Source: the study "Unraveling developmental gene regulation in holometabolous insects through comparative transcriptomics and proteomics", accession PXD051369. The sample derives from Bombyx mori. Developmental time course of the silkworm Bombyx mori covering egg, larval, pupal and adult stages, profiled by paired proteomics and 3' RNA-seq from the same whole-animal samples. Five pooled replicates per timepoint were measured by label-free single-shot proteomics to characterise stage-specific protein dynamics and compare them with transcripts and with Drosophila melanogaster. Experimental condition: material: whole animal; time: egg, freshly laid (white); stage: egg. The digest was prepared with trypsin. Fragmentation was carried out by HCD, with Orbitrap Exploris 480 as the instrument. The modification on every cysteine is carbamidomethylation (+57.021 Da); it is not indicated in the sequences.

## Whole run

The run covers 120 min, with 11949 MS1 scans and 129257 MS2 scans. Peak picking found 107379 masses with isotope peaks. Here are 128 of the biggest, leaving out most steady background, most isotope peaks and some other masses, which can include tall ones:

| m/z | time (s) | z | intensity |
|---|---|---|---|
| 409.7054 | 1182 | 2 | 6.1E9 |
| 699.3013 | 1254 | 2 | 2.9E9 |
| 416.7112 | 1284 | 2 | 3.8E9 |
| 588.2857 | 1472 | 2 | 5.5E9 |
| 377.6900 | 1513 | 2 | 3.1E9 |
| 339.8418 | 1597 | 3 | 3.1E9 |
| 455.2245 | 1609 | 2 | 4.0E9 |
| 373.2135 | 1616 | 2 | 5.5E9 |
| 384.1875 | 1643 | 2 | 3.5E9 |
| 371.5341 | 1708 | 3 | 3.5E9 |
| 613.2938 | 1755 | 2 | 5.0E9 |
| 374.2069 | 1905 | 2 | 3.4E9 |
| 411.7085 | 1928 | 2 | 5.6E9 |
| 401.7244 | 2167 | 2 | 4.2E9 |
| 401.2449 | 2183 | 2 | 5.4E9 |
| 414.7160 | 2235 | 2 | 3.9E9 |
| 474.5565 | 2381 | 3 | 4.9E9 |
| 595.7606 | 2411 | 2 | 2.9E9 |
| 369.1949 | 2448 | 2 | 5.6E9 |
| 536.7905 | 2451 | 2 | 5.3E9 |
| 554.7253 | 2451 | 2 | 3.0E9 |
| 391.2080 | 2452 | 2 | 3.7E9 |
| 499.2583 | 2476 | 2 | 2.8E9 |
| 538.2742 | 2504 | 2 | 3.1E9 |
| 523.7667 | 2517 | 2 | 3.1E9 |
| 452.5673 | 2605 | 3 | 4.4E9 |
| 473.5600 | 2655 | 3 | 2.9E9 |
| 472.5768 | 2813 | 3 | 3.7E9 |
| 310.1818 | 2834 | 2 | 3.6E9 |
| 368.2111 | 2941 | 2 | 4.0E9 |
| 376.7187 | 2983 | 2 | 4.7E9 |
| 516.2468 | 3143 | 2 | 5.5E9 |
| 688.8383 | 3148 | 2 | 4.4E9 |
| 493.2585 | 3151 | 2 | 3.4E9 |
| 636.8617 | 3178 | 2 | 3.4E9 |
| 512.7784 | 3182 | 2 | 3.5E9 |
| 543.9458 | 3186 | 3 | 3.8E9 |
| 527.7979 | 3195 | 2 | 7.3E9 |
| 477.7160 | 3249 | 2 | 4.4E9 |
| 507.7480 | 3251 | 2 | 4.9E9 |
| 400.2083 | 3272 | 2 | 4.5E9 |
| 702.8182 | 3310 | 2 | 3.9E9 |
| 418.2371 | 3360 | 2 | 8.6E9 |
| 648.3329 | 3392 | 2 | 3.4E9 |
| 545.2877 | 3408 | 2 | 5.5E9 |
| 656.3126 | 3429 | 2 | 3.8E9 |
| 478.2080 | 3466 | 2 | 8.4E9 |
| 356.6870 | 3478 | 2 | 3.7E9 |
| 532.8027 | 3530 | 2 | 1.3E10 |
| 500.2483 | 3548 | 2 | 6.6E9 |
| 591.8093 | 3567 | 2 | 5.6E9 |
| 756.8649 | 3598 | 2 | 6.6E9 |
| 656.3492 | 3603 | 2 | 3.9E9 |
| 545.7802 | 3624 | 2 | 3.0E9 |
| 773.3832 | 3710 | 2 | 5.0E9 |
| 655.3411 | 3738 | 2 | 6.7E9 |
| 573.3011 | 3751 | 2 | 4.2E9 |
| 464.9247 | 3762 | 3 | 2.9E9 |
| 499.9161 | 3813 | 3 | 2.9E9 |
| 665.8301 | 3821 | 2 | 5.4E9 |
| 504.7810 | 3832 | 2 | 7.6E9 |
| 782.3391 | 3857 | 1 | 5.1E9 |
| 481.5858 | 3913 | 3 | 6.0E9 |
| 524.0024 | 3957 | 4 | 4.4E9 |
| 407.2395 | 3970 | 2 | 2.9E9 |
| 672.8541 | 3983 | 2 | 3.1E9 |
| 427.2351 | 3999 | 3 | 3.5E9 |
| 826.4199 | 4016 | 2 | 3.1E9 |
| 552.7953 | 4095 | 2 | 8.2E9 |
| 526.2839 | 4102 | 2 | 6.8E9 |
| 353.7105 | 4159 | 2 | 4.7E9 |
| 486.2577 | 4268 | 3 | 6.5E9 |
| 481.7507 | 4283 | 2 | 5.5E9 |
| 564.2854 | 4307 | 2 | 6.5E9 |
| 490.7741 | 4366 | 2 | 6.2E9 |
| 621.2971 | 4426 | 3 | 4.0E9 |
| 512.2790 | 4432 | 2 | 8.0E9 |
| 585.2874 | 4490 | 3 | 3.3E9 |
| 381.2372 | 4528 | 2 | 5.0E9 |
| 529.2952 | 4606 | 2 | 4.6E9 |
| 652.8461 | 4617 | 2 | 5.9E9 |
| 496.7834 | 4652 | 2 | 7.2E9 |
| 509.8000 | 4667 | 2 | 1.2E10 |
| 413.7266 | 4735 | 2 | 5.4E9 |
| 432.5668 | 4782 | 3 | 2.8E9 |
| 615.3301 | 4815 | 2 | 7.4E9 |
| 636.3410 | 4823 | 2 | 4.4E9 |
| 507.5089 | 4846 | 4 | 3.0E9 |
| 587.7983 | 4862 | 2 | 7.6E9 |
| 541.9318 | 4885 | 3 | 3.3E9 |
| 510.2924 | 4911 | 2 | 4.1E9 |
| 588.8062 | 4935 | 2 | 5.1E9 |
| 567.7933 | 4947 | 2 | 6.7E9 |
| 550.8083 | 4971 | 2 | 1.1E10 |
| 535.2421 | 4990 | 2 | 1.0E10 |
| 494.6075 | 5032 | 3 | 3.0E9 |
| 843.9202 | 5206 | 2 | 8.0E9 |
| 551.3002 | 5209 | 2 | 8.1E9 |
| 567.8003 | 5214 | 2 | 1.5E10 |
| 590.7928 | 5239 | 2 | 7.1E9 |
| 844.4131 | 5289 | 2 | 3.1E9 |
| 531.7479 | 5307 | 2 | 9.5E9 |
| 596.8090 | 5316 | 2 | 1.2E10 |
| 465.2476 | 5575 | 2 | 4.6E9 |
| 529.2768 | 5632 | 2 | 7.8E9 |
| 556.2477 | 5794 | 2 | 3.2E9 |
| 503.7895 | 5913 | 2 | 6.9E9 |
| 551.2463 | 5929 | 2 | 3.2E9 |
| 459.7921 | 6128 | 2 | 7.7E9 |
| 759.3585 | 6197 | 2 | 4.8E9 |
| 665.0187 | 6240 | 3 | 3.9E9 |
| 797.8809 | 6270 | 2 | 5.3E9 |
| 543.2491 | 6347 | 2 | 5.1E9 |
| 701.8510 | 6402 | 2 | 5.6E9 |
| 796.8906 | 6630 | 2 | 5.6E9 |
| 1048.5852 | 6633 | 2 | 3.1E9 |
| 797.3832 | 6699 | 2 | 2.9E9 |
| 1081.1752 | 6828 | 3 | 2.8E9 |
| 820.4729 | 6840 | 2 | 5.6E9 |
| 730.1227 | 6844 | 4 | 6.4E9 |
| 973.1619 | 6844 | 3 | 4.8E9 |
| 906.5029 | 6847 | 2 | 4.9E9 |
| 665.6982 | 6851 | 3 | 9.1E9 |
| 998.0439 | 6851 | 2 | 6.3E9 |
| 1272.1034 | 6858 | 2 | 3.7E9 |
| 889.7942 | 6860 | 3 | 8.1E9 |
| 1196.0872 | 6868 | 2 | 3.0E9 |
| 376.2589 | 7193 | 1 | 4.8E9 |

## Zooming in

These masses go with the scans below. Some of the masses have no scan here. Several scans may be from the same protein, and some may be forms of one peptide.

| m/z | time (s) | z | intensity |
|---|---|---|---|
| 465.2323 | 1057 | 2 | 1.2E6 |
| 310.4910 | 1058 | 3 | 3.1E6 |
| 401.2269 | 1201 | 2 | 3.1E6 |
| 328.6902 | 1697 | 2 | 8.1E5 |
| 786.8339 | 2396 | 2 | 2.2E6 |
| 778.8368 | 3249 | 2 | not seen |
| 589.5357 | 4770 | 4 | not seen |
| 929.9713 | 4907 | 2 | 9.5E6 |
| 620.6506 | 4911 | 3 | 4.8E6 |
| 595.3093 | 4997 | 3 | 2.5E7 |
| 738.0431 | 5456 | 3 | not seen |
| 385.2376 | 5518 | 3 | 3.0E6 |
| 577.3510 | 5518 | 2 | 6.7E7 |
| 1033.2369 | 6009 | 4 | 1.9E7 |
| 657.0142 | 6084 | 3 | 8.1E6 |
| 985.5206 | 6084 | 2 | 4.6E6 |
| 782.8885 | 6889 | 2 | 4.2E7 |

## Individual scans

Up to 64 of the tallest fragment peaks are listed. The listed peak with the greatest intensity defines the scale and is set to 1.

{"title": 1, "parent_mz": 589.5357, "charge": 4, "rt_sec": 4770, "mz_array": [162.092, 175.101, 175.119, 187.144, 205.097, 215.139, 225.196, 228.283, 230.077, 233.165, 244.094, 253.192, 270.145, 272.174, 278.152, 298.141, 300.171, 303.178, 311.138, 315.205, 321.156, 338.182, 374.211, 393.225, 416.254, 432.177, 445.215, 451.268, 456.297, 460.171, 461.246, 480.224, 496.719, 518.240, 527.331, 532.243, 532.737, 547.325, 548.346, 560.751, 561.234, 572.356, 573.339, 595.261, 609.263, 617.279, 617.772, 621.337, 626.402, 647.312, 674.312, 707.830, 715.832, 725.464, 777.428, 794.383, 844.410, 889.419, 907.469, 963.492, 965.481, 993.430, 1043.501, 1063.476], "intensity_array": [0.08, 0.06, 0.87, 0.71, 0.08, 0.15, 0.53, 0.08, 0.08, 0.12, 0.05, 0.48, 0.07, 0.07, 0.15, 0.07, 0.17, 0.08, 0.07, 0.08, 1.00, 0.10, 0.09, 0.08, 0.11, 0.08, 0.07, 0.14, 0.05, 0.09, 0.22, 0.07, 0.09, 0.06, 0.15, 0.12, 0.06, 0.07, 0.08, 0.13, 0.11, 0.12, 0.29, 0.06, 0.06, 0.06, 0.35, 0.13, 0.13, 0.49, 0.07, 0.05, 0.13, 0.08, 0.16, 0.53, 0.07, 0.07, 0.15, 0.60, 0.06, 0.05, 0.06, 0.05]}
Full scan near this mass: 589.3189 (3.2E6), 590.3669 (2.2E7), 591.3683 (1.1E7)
Likeliest peptide: DNIHHFGGNAGNLTIFGESAGAR (99%)
Source protein: Carboxyl/cholinesterase 5BL (Bmcce-5bl, D2KWC4)
Fragment ions: 175.119 (y1); 230.077 (b2); 303.178 (y3); 374.211 (y4); 461.246 (y5); 480.224 (b4); 496.719 (b9++); 532.243 (b10++); 560.751 (b11++); 609.263 (b12-NH3++); 617.279 (b5); 617.772 (b12++); 647.312 (y7); 674.312 (b13++); 715.832 (b14-H2O++); 794.383 (y8); 907.469 (y9); 1063.476 (b10)
Probable second peptide in the scan: TLGEGVVEFAR, 2+, precursor 589.32. Ions: 215.139 (b2); 393.225 (y3); 621.337 (y5); 777.428 (y7); 963.492 (y9)

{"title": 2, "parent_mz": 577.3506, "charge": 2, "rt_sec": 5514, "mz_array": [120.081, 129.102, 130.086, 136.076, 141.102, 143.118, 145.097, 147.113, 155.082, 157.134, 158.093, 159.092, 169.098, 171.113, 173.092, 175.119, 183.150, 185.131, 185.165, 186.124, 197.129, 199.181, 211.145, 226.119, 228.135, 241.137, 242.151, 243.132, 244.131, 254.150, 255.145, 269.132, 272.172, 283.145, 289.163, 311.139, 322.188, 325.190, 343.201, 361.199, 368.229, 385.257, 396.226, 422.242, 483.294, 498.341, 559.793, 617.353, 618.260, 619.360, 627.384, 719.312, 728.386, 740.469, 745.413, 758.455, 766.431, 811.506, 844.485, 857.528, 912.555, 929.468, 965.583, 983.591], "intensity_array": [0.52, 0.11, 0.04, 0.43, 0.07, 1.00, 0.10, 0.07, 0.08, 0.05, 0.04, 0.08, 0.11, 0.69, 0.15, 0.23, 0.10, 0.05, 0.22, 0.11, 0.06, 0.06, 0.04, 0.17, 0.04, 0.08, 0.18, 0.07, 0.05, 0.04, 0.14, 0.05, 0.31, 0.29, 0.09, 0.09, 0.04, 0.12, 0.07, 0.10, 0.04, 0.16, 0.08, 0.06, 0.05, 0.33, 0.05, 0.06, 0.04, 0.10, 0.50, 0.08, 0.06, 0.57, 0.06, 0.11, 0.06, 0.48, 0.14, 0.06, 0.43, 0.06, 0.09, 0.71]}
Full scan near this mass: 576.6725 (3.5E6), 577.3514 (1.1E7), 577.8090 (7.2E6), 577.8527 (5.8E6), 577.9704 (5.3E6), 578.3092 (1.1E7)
Likeliest peptide: AVATALEIIPR (99%)
Source protein: T-complex protein 1 subunit gamma (101744569, A0A8R1WM51)
Fragment ions: 143.118 (a2); 145.097 (internal AT-CO); 155.082 (internal AT-H2O); 157.134 (internal AL-CO); 158.093 (y1-NH3); 171.113 (b2); 173.092 (internal AT); 175.119 (y1); 183.150 (internal IP-CO); 185.131 (internal AL); 211.145 (internal IP); 226.119 (internal ATA-H2O); 242.151 (b3); 244.131 (internal ATA); 255.145 (y2-NH3); 272.172 (y2); 325.190 (b4-H2O); 343.201 (b4); 368.229 (y3-NH3); 385.257 (y3); 396.226 (b5-H2O); 483.294 (y9-H2O++); 498.341 (y4); 627.384 (y5); 740.469 (y6); 811.506 (y7); 912.555 (y8); 965.583 (y9-H2O); 983.591 (y9)

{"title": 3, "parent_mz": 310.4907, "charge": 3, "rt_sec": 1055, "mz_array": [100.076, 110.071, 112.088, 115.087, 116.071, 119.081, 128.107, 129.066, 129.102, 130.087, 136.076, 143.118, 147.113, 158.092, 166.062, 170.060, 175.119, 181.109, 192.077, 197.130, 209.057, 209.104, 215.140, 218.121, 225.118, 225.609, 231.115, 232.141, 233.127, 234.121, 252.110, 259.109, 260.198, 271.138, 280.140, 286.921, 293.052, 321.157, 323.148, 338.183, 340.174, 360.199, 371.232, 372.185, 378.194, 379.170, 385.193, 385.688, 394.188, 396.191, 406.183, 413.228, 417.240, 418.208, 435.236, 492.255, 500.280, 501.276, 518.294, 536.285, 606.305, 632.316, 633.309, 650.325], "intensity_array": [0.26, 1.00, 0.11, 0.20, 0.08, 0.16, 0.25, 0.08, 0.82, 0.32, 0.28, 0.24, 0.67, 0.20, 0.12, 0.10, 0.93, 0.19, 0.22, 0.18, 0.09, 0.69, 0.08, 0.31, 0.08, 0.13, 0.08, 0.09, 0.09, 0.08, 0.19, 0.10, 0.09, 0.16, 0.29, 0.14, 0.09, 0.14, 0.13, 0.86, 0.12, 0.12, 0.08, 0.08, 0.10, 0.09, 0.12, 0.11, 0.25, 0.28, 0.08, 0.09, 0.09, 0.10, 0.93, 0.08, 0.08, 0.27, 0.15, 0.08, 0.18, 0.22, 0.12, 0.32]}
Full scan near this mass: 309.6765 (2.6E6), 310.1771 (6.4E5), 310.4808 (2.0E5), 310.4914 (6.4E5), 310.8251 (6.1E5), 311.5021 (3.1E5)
Likeliest peptide: AAHNTPYR (98%)
Source protein: T-complex protein 1 subunit gamma (101744569, A0A8R1WM51)
Fragment ions: 110.071 (imm. H); 112.088 (imm. R-NH3); 115.087 (a2); 136.076 (imm. Y); 158.092 (y1-NH3); 175.119 (y1); 181.109 (internal AH-CO); 209.104 (internal AH); 218.121 (y3++); 252.110 (internal HN); 280.140 (b3); 321.157 (y2-NH3); 323.148 (internal AHN); 338.183 (y2); 385.193 (y6-H2O++); 385.688 (y6-NH3++); 394.188 (b4); 418.208 (y3-NH3); 435.236 (y3); 536.285 (y4); 632.316 (y5-H2O); 650.325 (y5)

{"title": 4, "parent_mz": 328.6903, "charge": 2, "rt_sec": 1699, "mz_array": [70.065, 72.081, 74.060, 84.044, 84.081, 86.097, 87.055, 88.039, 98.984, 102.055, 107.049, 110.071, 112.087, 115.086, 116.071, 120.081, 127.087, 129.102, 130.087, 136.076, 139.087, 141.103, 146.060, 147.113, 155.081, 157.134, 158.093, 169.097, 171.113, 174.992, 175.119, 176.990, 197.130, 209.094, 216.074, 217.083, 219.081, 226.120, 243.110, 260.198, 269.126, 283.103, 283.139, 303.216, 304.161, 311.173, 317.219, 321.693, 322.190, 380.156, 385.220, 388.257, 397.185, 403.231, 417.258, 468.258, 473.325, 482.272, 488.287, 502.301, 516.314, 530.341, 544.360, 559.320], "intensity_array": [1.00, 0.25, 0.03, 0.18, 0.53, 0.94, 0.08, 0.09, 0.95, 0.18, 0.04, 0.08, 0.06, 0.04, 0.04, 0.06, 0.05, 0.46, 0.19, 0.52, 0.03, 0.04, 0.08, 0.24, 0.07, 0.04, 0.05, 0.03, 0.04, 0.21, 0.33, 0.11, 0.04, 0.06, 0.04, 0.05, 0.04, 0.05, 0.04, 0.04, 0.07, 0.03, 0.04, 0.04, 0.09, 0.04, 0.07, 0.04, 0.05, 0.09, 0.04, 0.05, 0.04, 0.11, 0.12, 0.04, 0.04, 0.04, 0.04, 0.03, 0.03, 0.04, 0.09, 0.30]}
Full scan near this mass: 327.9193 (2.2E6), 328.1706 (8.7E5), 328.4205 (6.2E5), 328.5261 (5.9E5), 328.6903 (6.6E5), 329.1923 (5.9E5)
Likeliest peptide: PGNAGIK (90%) or PGNAGLK (10%)
Source protein: Carboxyl/cholinesterase 5BL (Bmcce-5bl, D2KWC4)
Fragment ions, assuming the first: 70.065 (imm. P); 84.081 (imm. K-NH3); 86.097 (imm. L/I); 87.055 (imm. N); 127.087 (a2); 129.102 (y1-H2O); 130.087 (y1-NH3); 147.113 (y1); 155.081 (b2); 243.110 (internal GNA); 260.198 (y2); 269.126 (b3); 317.219 (y3); 380.156 (b5-NH3); 388.257 (y4); 397.185 (b5); 502.301 (y5); 559.320 (y6)

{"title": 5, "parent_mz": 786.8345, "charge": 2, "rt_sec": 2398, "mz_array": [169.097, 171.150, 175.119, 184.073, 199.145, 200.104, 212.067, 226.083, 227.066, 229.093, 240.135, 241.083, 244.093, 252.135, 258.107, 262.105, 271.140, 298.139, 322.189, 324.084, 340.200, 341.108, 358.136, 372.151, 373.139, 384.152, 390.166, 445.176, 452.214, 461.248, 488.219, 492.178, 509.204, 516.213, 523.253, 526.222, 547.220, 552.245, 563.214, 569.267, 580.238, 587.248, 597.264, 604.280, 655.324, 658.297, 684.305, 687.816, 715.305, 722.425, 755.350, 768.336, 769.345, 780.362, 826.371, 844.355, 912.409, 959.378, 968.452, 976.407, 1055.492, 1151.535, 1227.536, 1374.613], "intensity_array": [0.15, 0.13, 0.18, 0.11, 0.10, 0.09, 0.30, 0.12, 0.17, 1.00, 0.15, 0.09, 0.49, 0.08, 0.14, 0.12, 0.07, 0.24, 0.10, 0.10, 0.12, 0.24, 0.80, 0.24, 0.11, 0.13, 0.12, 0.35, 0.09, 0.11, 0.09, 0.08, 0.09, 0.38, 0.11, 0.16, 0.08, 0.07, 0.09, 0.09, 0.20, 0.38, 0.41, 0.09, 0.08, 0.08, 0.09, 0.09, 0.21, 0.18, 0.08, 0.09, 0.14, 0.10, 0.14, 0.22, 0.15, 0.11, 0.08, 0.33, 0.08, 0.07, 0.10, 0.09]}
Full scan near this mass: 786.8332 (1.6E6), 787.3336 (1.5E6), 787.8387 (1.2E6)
Likeliest peptide: NNEPAAPAEM[Oxidation]AAQEN (90%)
Source protein: T-complex protein 1 subunit gamma (101744569, A0A8R1WM51)
Fragment ions: 169.097 (internal PA); 200.104 (internal AQ); 212.067 (b2-NH3); 229.093 (b2); 240.135 (internal PAA); 244.093 (y2-H2O); 258.107 (internal QE); 262.105 (y2); 271.140 (internal AAQ); 298.139 (internal EPA); 341.108 (b3-NH3); 358.136 (b3); 372.151 (y3-H2O); 373.139 (y3-NH3); 390.166 (y3); 445.176 (internal PAEM[Oxidation]); 509.204 (b5-NH3); 516.213 (internal PAEM[Oxidation]A); 526.222 (b5); 569.267 (a6); 580.238 (b6-NH3); 587.248 (internal PAEM[Oxidation]AA); 597.264 (b6); 912.409 (y9-CH4SO); 959.378 (y9-NH3); 976.407 (y9); 1151.535 (y12-CH4SO)

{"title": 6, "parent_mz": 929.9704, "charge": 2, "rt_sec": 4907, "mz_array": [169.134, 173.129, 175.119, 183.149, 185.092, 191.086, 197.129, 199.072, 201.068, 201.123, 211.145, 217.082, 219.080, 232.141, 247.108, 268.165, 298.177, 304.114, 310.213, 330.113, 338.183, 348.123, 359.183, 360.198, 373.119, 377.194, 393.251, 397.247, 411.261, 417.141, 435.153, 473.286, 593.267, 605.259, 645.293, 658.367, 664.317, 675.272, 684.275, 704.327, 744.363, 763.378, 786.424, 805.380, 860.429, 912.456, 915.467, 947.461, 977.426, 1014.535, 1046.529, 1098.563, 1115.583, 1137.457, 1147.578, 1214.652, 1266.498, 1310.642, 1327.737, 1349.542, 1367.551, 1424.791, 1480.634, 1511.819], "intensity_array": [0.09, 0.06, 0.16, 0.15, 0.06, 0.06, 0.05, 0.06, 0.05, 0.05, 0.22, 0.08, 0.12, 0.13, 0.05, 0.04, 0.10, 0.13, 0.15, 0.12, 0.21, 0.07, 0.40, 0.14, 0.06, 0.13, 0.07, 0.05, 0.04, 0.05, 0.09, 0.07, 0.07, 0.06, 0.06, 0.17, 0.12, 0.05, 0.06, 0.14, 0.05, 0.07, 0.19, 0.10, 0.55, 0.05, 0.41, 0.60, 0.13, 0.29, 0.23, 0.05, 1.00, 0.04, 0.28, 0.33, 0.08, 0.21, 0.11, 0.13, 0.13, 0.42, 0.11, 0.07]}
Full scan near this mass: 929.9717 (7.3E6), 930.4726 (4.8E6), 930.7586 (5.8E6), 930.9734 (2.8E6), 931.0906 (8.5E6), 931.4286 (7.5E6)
Likeliest peptide: MSESPLVTVEQGQLQGR (99%)
Source protein: Carboxyl/cholinesterase 5BL (Bmcce-5bl, D2KWC4)
Fragment ions: 173.129 (internal VT-CO); 175.119 (y1); 183.149 (internal PL-CO); 185.092 (internal SP); 191.086 (a2); 199.072 (internal SE-H2O); 201.068 (b2-H2O); 201.123 (internal VT); 211.145 (internal PL); 217.082 (internal SE); 219.080 (b2); 232.141 (y2); 298.177 (internal SPL); 304.114 (internal SES); 310.213 (internal PLV); 330.113 (b3-H2O); 348.123 (b3); 360.198 (y3); 397.247 (internal SPLV); 411.261 (internal PLVT); 417.141 (b4-H2O); 435.153 (b4); 473.286 (y4); 645.293 (b6); 658.367 (y6); 744.363 (b7); 786.424 (y7); 915.467 (y8); 1014.535 (y9); 1098.563 (y10-NH3); 1115.583 (y10); 1214.652 (y11); 1327.737 (y12); 1424.791 (y13); 1511.819 (y14)

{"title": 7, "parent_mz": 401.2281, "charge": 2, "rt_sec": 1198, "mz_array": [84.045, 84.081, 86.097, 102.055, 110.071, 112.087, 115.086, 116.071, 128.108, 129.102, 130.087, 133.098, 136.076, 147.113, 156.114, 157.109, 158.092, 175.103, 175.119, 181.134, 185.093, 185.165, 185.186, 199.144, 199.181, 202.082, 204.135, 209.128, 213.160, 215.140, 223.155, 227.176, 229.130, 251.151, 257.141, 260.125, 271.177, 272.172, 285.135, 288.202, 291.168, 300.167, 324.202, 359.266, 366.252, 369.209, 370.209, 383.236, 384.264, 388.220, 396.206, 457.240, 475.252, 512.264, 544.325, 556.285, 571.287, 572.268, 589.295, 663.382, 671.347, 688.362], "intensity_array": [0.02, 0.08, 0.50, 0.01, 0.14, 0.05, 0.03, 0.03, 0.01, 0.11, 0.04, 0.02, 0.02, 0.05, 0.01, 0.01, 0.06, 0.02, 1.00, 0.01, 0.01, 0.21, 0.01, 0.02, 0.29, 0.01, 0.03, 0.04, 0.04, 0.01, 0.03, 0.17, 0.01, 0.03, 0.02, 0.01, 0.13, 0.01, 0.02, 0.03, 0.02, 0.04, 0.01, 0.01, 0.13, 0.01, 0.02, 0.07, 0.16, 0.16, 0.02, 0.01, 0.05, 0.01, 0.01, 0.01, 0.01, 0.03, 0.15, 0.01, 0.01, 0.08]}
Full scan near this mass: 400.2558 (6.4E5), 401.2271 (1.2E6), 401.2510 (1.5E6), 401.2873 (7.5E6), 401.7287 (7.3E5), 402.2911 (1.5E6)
Likeliest peptide: IVNSPSGK (99%)
Source protein: Carboxyl/cholinesterase 5BL (Bmcce-5bl, D2KWC4)
Fragment ions: 84.081 (imm. K-NH3); 86.097 (imm. L/I); 129.102 (y1-H2O); 130.087 (y1-NH3); 147.113 (y1); 185.165 (a2); 204.135 (y2); 213.160 (b2); 291.168 (y3); 370.209 (y4-H2O); 388.220 (y4); 457.240 (y5-H2O); 475.252 (y5); 571.287 (y6-H2O); 572.268 (y6-NH3); 589.295 (y6); 688.362 (y7)

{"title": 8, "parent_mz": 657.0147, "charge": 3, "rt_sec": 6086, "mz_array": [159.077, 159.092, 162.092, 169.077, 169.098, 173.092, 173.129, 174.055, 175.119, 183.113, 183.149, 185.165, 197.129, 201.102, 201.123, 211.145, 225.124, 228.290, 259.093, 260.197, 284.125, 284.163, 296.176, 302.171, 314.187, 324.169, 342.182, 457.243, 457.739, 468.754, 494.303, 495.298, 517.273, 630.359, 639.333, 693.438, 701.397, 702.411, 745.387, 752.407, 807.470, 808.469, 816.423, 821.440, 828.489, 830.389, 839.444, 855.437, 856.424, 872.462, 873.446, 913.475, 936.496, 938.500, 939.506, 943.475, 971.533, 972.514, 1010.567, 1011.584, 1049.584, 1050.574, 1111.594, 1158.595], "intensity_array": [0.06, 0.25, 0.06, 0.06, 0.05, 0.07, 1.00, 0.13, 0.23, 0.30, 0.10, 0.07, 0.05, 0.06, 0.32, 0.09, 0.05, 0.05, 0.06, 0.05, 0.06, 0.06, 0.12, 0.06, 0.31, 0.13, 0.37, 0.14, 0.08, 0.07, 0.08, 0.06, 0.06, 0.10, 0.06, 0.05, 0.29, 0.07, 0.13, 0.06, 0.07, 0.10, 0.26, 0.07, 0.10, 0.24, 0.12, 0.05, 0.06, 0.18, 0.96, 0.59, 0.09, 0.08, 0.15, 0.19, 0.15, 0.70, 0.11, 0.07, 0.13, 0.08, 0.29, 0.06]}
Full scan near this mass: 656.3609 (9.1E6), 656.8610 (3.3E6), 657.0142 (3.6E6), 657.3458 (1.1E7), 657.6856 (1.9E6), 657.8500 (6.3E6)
Likeliest peptide: KTDDLQELIPADLNIDR (99%)
Source protein: a variant or close relative of Carboxyl/cholinesterase 5BL (Bmcce-5bl, D2KWC4)
Fragment ions: 173.092 (b3++); 175.119 (y1); 457.243 (y8++); 517.273 (y4); 630.359 (y5); 745.387 (y6); 816.423 (y7); 830.389 (b7); 913.475 (y8); 943.475 (b8)

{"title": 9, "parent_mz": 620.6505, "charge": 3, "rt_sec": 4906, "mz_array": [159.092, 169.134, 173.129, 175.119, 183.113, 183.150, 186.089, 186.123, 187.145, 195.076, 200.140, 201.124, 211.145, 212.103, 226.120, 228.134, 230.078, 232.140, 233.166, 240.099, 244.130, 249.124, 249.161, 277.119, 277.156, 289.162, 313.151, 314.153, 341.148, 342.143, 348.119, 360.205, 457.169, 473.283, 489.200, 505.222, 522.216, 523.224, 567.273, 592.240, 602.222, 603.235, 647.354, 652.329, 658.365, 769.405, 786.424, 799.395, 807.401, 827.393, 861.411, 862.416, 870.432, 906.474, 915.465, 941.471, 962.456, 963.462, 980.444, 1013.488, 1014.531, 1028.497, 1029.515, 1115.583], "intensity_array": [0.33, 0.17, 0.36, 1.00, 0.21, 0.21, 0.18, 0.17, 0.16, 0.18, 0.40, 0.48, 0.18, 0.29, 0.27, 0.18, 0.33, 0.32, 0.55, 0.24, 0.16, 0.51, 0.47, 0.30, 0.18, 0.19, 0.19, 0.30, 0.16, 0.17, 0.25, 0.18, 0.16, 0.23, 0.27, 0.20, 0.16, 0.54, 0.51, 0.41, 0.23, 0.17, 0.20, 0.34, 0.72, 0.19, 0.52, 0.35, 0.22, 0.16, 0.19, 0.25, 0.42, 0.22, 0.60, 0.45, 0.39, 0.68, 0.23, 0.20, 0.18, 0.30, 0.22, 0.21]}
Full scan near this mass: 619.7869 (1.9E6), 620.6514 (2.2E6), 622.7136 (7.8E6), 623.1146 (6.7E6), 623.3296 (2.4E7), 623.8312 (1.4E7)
Likeliest peptide: MSESPLVTVEQGQLQGR with an M+1 precursor (99%)
Source protein: Carboxyl/cholinesterase 5BL (Bmcce-5bl, D2KWC4)
Fragment ions: 175.119 (y1); 232.140 (y2); 348.119 (b3); 360.205 (y3); 473.283 (y4); 658.365 (y6); 769.405 (y7-NH3); 786.424 (y7); 827.393 (b8-H2O); 915.465 (y8); 1014.531 (y9); 1115.583 (y10)

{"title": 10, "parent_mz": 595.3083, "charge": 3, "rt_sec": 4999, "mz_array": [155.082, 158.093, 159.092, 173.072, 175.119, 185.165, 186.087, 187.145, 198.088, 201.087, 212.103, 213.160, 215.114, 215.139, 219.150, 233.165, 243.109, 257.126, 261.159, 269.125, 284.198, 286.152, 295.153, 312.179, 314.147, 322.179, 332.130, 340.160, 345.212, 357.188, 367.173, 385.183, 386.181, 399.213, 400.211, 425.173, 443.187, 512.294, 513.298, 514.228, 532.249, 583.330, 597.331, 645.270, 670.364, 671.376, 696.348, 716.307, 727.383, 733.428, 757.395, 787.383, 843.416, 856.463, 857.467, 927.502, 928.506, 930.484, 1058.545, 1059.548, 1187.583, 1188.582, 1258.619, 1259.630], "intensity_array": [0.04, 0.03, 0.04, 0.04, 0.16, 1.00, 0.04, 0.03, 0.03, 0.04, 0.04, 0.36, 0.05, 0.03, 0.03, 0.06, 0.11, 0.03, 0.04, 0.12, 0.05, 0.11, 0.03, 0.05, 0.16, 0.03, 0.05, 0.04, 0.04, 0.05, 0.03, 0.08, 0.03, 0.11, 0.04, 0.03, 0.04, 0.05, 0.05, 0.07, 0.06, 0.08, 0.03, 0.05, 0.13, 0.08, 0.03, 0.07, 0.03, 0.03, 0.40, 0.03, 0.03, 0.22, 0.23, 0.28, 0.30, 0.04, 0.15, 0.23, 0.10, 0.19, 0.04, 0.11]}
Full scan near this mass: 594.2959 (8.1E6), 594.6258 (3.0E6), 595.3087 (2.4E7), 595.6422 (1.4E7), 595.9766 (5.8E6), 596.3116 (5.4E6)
Likeliest peptide: LVAGGGAAEMAVSSALSHR (99%)
Source protein: T-complex protein 1 subunit gamma (101744569, A0A8R1WM51)
Fragment ions: 158.093 (y1-NH3); 175.119 (y1); 185.165 (a2); 186.087 (internal AGG); 201.087 (internal AE); 213.160 (b2); 243.109 (internal AGGG); 257.126 (internal GGAA); 284.198 (b3); 295.153 (y2-NH3); 312.179 (y2); 332.130 (internal AEM); 399.213 (y3); 512.294 (y4); 583.330 (y5); 597.331 (b8); 670.364 (y6); 757.395 (y7); 856.463 (y8); 857.467 (y8 isotope); 927.502 (y9); 928.506 (y9 isotope); 1058.545 (y10); 1187.583 (y11); 1258.619 (y12)

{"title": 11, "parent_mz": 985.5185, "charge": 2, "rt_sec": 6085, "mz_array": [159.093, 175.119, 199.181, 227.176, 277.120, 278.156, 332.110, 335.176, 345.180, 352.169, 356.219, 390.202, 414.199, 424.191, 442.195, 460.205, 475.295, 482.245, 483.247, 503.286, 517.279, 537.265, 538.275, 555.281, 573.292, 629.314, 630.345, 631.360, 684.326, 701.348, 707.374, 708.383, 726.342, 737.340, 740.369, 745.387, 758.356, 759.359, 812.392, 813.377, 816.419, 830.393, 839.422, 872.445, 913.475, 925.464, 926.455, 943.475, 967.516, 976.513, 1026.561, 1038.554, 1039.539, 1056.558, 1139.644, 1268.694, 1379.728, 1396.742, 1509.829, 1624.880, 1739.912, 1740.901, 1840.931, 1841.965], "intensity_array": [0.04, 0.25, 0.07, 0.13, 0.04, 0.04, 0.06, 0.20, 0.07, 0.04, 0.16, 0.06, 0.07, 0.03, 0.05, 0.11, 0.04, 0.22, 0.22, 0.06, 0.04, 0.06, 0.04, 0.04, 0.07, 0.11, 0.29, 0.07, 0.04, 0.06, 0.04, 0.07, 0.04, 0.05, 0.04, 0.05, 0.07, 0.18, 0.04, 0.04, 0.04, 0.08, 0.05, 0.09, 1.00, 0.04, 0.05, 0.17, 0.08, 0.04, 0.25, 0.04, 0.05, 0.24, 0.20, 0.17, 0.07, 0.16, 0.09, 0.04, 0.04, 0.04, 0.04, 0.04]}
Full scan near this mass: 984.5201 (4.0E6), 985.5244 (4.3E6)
Likeliest peptide: KTDDLQELIPADLNIDR with an M+1 precursor (99%)
Source protein: a variant or close relative of Carboxyl/cholinesterase 5BL (Bmcce-5bl, D2KWC4)
Fragment ions: 175.119 (y1); 199.181 (internal LI-CO); 227.176 (internal LI); 332.110 (internal TDD); 345.180 (b3); 356.219 (internal ELI); 414.199 (internal ADLN); 442.195 (b4-H2O); 460.205 (b4); 517.279 (y4); 555.281 (b5-H2O); 573.292 (b5); 684.326 (b6-NH3); 701.348 (b6); 745.387 (y6); 816.419 (y7); 830.393 (b7); 913.475 (y8); 925.464 (b8-H2O); 926.455 (b8-NH3); 943.475 (b8); 976.513 (parent-NH3++); 1026.561 (y9); 1038.554 (b9-H2O); 1039.539 (b9-NH3); 1056.558 (b9); 1139.644 (y10); 1268.694 (y11); 1379.728 (y12-NH3); 1396.742 (y12); 1509.829 (y13); 1840.931 (y16)

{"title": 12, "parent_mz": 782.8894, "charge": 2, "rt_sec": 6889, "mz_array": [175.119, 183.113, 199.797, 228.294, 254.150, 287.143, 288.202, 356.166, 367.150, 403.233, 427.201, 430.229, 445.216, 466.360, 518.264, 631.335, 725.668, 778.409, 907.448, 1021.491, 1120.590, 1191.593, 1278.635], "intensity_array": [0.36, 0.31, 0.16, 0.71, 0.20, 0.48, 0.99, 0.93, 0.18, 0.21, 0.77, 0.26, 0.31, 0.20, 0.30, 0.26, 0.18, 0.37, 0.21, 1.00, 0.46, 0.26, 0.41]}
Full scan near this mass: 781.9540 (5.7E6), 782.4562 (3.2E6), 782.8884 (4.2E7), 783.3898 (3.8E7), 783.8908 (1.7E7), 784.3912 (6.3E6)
Likeliest peptide: [Acetyl]-MISAVNEFLDDLR (99%)
Source protein: Carboxyl/cholinesterase 5BL (Bmcce-5bl, D2KWC4)
Fragment ions: 175.119 (y1); 287.143 (b2); 288.202 (y2); 356.166 (b3-H2O); 403.233 (y3); 427.201 (b4-H2O); 445.216 (b4); 518.264 (y4); 631.335 (y5); 778.409 (y6); 907.448 (y7); 1021.491 (y8); 1191.593 (y10); 1278.635 (y11)

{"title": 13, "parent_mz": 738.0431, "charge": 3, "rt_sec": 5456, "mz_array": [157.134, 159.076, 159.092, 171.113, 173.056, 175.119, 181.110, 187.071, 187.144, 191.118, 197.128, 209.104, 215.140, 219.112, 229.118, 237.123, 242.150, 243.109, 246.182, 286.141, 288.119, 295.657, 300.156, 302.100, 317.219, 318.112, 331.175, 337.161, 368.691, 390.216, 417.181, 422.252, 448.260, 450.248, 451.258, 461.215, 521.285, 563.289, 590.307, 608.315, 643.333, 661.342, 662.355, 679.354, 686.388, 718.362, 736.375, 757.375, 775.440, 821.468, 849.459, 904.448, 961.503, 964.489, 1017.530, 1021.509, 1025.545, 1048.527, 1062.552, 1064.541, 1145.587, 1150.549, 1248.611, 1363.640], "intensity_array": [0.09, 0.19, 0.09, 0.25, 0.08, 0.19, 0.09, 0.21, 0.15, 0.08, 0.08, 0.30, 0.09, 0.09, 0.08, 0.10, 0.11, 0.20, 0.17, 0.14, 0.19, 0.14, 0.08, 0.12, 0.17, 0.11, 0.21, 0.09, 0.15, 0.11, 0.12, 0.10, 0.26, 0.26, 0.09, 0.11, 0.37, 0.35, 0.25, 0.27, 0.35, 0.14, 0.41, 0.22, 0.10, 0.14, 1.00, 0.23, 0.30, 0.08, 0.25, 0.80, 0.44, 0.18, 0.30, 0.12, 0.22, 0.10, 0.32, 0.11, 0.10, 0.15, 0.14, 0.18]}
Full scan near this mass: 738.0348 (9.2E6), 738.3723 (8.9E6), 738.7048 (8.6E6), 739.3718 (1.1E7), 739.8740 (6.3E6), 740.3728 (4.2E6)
Likeliest peptide: HAAGLASAGIDGETGEIVDMAVK (90%)
Source protein: T-complex protein 1 subunit gamma (101744569, A0A8R1WM51)
Fragment ions: 159.076 (internal AS); 171.113 (internal GL); 173.056 (internal DG); 181.110 (a2); 187.071 (internal GE); 209.104 (b2); 229.118 (internal ID); 242.150 (internal AGL); 246.182 (y2); 286.141 (internal GID); 288.119 (internal GET); 295.657 (b7-H2O++); 300.156 (internal GEI); 302.100 (internal DGE); 317.219 (y3); 318.112 (internal DMA); 331.175 (b8-H2O++); 337.161 (b4); 368.691 (b9++); 417.181 (internal VDMA); 422.252 (a5); 448.260 (y4); 450.248 (b5); 521.285 (b6); 563.289 (y5); 590.307 (b7-H2O); 608.315 (b7); 661.342 (b8-H2O); 662.355 (y6); 679.354 (b8); 718.362 (b9-H2O); 736.375 (b9); 775.440 (y7); 821.468 (a10); 849.459 (b10); 961.503 (y9); 964.489 (b11); 1021.509 (b12); 1062.552 (y10); 1150.549 (b13); 1248.611 (y12); 1363.640 (y13)

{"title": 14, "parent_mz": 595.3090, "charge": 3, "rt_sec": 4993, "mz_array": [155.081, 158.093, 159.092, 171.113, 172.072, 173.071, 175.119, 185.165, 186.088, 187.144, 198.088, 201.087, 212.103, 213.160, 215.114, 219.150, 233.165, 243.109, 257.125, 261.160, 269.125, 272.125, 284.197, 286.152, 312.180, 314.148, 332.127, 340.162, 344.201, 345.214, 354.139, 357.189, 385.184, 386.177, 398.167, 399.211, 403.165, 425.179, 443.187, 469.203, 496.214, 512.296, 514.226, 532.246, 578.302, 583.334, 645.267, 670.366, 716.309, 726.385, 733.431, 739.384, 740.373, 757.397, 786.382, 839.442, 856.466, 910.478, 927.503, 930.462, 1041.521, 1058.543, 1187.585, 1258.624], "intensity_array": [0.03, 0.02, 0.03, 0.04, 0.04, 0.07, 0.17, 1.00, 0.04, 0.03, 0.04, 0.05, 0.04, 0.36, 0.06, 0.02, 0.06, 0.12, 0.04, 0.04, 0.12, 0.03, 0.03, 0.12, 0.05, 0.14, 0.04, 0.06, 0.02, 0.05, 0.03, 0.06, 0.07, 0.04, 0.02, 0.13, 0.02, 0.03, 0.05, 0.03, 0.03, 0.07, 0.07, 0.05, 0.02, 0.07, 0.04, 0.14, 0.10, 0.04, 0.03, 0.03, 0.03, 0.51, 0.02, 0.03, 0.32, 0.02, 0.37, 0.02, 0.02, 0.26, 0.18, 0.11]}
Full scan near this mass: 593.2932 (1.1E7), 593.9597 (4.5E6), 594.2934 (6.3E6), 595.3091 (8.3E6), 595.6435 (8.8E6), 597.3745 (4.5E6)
Same precursor as scan 10 and at about the same time. Recurring here: scan 10's y5, y6, y7, y8, y9, y10, y11 and y12.
Likeliest peptide: LVAGGGAAEMAVSSALSHR (99%)
Source protein: T-complex protein 1 subunit gamma (101744569, A0A8R1WM51)
Fragment ions: 158.093 (y1-NH3); 171.113 (internal VA); 172.072 (internal GGG); 175.119 (y1); 185.165 (a2); 186.088 (internal AGG); 201.087 (internal AE); 213.160 (b2); 243.109 (internal AGGG); 257.125 (internal GGAA); 272.125 (internal AAE); 284.197 (b3); 312.180 (y2); 332.127 (internal AEM); 399.211 (y3); 403.165 (internal AAEM); 512.296 (y4); 583.334 (y5); 670.366 (y6); 726.385 (b9); 739.384 (y7-H2O); 740.373 (y7-NH3); 757.397 (y7); 786.382 (y17++); 839.442 (y8-NH3); 856.466 (y8); 910.478 (y9-NH3); 927.503 (y9); 1041.521 (y10-NH3); 1058.543 (y10); 1187.585 (y11); 1258.624 (y12)

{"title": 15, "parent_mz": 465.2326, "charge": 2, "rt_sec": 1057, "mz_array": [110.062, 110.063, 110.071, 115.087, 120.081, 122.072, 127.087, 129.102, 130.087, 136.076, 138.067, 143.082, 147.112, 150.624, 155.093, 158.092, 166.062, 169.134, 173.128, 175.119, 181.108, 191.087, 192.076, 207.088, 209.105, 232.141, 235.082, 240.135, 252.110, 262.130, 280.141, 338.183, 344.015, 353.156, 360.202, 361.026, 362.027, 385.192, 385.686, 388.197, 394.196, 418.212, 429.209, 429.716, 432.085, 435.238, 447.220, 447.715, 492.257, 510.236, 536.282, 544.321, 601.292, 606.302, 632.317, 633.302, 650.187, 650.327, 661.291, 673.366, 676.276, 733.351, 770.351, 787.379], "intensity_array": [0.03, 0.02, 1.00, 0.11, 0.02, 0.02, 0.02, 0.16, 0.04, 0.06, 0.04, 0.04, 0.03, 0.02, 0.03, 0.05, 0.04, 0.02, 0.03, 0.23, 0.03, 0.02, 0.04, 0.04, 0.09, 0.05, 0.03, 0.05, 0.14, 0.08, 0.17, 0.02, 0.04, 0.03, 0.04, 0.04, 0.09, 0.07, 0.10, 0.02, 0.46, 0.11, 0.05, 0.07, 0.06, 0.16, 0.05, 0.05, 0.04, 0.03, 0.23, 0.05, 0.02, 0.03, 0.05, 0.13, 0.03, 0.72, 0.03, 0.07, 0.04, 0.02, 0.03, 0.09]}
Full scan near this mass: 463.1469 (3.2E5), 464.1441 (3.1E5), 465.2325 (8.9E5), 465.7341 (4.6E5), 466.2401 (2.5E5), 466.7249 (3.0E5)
The same neutral mass as scan 3, at another charge and at about the same time. Shared peaks include scan 3's b3, y1, y2, y3, y4 and y5.
Likeliest peptide: AAHNTPYR (99%)
Source protein: T-complex protein 1 subunit gamma (101744569, A0A8R1WM51)
Fragment ions: 110.071 (imm. H); 115.087 (a2); 136.076 (imm. Y); 143.082 (b2); 158.092 (y1-NH3); 175.119 (y1); 181.108 (internal AH-CO); 209.105 (internal AH); 252.110 (internal HN); 262.130 (b3-H2O); 280.141 (b3); 338.183 (y2); 353.156 (internal HNT); 385.192 (y6-H2O++); 385.686 (y6-NH3++); 394.196 (y6++); 418.212 (y3-NH3); 429.716 (y7++); 435.238 (y3); 536.282 (y4); 632.317 (y5-H2O); 633.302 (y5-NH3); 650.327 (y5); 787.379 (y6)

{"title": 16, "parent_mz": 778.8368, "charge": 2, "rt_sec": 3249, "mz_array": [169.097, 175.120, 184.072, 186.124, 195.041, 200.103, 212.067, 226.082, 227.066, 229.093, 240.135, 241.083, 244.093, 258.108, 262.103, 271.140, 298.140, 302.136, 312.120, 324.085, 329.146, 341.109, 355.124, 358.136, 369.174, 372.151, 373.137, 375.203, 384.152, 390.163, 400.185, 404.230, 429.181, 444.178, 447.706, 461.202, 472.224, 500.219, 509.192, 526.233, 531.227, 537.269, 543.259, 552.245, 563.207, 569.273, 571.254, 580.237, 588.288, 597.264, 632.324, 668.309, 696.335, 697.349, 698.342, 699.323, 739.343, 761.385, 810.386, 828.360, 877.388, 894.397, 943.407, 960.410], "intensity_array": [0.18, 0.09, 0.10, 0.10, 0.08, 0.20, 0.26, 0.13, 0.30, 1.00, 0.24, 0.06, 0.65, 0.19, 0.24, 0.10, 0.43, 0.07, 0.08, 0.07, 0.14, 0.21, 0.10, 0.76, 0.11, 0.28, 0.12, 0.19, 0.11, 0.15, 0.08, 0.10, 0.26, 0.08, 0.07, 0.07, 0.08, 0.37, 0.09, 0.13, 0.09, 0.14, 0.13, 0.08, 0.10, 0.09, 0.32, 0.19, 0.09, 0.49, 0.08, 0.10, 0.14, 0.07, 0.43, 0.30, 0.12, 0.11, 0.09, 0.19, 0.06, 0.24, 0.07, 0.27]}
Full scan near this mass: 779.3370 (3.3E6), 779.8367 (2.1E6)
Compared with scan 5, this peptide measures about 16.00 Da lighter. Shared peaks include scan 5's b2, b3, b6, y2 and y3. Shifted by that mass: scan 5's y9 to 960.410.
Likeliest peptide: NNEPAAPAEMAAQEN (99%)
Source protein: T-complex protein 1 subunit gamma (101744569, A0A8R1WM51)
Fragment ions: 169.097 (internal PA); 200.103 (internal AQ); 212.067 (b2-NH3); 229.093 (b2); 240.135 (internal PAA); 244.093 (y2-H2O); 258.108 (internal QE); 262.103 (y2); 271.140 (internal AAQ); 298.140 (internal EPA); 329.146 (internal AQE); 341.109 (b3-NH3); 358.136 (b3); 372.151 (y3-H2O); 373.137 (y3-NH3); 390.163 (y3); 400.185 (internal AAQE); 429.181 (internal PAEM); 444.178 (y4-NH3); 461.202 (y4); 500.219 (internal PAEMA); 537.269 (internal PAAPAE); 569.273 (a6); 571.254 (internal PAEMAA); 580.237 (b6-NH3); 597.264 (b6); 894.397 (b9); 960.410 (y9)

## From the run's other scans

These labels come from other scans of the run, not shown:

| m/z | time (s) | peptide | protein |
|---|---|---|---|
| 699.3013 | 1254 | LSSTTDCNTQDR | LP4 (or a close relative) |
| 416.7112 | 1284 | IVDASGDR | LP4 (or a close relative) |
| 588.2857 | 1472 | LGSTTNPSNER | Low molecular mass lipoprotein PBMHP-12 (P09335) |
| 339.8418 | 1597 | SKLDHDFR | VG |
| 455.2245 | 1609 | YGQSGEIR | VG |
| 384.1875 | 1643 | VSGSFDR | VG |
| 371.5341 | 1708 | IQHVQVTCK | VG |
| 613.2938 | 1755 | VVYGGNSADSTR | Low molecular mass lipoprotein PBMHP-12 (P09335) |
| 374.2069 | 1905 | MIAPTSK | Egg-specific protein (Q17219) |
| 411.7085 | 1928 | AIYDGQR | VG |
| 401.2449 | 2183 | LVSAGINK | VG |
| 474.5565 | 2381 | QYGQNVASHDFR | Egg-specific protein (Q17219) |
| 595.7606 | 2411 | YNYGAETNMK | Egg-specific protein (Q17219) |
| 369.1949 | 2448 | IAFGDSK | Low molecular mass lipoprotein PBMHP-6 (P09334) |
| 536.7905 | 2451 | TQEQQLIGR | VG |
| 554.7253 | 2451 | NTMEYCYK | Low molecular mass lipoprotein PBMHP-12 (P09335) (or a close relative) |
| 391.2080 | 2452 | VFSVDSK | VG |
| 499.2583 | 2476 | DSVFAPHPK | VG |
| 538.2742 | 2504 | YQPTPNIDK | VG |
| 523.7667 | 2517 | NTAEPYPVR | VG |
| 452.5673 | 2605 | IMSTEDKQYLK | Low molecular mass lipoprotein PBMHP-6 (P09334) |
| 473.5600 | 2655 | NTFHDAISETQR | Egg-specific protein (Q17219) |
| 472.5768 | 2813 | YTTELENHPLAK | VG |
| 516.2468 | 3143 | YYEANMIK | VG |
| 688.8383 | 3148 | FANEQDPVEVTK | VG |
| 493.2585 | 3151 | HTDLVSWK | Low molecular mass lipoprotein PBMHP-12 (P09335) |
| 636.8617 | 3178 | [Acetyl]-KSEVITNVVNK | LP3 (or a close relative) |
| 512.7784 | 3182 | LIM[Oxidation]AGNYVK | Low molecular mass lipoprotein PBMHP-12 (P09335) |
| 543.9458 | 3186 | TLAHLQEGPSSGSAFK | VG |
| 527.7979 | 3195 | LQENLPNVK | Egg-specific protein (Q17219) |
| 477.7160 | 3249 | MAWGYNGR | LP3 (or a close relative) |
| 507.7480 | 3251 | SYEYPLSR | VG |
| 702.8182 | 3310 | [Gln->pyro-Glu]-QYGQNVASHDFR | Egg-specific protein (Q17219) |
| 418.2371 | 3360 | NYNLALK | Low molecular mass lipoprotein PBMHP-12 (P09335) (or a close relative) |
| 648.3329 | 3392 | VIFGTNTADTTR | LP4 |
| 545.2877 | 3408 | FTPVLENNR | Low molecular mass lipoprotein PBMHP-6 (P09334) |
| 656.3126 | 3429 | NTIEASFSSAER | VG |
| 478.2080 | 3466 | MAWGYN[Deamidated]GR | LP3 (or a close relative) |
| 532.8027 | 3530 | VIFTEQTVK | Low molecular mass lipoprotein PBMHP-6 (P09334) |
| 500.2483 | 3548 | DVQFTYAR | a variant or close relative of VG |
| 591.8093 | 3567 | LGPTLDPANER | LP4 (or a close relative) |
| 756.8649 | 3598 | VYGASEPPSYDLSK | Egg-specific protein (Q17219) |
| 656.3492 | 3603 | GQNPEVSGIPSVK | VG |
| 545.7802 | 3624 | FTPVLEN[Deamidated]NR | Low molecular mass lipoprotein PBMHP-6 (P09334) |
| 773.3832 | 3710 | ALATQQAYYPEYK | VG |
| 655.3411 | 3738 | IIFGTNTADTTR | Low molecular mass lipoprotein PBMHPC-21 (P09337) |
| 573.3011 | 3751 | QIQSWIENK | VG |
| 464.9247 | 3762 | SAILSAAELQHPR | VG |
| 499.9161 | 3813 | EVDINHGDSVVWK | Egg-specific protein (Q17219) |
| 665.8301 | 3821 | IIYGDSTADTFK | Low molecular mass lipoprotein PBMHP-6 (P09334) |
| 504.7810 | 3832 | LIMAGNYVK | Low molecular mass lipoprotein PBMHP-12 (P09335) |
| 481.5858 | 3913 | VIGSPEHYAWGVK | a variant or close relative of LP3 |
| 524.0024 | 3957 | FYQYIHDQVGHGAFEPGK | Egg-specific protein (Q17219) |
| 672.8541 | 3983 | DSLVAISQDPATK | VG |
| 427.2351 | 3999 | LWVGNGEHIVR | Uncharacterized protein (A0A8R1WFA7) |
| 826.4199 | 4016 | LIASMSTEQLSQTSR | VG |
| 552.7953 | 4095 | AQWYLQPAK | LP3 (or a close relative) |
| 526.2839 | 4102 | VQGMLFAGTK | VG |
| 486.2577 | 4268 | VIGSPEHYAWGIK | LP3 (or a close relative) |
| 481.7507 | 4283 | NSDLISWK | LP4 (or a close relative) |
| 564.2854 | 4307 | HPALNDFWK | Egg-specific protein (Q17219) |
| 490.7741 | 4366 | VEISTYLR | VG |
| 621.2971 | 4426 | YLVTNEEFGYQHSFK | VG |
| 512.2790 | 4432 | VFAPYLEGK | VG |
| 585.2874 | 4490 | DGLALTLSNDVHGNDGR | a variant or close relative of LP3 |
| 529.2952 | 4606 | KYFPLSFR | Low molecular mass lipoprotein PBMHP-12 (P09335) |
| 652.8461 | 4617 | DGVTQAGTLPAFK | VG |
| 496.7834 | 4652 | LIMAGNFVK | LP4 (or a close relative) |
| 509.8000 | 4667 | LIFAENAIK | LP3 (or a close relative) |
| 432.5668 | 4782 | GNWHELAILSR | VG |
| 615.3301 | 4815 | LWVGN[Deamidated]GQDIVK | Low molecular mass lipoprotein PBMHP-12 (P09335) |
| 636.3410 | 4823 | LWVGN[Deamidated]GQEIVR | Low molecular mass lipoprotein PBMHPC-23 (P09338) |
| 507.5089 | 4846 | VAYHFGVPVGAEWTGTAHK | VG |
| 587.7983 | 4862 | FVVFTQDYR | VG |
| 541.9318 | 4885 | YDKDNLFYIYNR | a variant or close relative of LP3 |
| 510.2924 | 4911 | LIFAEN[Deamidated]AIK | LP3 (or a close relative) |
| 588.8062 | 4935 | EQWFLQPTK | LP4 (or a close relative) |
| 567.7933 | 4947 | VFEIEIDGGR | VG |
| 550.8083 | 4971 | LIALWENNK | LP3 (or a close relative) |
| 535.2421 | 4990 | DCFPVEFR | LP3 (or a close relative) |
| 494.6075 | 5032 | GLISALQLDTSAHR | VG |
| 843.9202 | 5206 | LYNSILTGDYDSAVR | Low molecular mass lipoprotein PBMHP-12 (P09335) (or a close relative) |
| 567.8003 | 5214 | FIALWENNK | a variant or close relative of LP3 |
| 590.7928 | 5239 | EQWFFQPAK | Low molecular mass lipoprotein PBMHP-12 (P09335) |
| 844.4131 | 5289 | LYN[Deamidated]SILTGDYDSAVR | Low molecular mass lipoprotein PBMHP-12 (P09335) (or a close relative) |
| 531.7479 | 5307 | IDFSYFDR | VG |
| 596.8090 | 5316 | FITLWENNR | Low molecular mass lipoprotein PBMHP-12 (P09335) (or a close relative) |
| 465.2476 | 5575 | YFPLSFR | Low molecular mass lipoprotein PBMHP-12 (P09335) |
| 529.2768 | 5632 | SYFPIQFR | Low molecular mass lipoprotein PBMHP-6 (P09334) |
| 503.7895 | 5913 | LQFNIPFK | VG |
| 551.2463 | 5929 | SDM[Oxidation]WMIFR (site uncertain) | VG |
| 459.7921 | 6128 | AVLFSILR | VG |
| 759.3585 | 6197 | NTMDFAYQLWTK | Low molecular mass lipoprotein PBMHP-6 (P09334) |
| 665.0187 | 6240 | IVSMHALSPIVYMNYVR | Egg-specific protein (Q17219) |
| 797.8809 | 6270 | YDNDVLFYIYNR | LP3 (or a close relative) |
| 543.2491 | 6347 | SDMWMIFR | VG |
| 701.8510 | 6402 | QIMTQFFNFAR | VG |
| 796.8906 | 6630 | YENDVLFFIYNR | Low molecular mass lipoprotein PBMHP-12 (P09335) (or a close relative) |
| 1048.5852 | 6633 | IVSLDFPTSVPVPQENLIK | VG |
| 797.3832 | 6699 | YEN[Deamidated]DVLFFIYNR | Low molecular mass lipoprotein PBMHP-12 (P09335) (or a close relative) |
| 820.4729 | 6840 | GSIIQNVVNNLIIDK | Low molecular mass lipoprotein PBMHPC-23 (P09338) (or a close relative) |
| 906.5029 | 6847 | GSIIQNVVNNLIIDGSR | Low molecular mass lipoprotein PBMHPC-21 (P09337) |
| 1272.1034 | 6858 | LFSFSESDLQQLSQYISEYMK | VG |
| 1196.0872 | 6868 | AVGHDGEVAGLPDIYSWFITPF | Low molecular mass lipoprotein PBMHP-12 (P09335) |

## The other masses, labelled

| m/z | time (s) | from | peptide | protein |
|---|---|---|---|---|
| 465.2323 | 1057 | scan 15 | AAHNTPYR | T-complex protein 1 subunit gamma (A0A8R1WM51) |
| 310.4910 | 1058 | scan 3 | AAHNTPYR | T-complex protein 1 subunit gamma (A0A8R1WM51) |
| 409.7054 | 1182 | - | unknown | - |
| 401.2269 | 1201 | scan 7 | IVNSPSGK | Bmcce-5bl |
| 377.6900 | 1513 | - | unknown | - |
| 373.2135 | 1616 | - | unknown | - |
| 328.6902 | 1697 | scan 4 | PGNAGIK | Bmcce-5bl |
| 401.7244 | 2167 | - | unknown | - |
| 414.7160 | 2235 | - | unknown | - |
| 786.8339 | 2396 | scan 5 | NNEPAAPAEM[Oxidation]AAQEN | T-complex protein 1 subunit gamma (A0A8R1WM51) |
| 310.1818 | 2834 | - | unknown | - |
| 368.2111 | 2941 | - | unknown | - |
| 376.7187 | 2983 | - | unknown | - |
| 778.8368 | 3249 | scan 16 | NNEPAAPAEMAAQEN | T-complex protein 1 subunit gamma (A0A8R1WM51) |
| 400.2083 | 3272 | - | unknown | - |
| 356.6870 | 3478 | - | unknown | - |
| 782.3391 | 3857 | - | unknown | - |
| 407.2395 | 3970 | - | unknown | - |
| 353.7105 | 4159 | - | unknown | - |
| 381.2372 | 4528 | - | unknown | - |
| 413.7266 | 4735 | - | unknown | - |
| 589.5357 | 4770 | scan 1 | DNIHHFGGNAGNLTIFGESAGAR | Bmcce-5bl |
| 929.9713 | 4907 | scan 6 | MSESPLVTVEQGQLQGR | Bmcce-5bl |
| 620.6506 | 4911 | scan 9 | MSESPLVTVEQGQLQGR with an M+1 precursor | Bmcce-5bl |
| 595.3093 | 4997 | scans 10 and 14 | LVAGGGAAEMAVSSALSHR | T-complex protein 1 subunit gamma (A0A8R1WM51) |
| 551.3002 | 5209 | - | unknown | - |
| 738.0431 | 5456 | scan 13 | HAAGLASAGIDGETGEIVDMAVK | T-complex protein 1 subunit gamma (A0A8R1WM51) |
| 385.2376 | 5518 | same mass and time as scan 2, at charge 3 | AVATALEIIPR | T-complex protein 1 subunit gamma (A0A8R1WM51) |
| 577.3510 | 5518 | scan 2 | AVATALEIIPR | T-complex protein 1 subunit gamma (A0A8R1WM51) |
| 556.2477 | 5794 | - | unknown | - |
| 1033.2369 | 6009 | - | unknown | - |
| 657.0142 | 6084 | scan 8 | KTDDLQELIPADLNIDR | a variant or close relative of Bmcce-5bl |
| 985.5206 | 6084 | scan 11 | KTDDLQELIPADLNIDR with an M+1 precursor | a variant or close relative of Bmcce-5bl |
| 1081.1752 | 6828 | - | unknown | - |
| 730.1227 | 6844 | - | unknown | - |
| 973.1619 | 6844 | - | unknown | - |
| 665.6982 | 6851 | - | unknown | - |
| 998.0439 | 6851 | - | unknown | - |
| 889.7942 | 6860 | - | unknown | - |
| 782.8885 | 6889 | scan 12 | [Acetyl]-MISAVNEFLDDLR | Bmcce-5bl |
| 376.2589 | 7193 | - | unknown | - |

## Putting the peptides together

- Scans 1, 4, 6, 7, 8, 9, 11 and 12: 6 peptides of Carboxyl/cholinesterase 5BL (Bmcce-5bl, D2KWC4) or of its close relatives.
- Scans 2, 3, 5, 10, 13, 14, 15 and 16: 5 peptides of T-complex protein 1 subunit gamma (101744569, A0A8R1WM51). These scans cover residues 408-445, 466-488 and 526-540 of its 540 residues.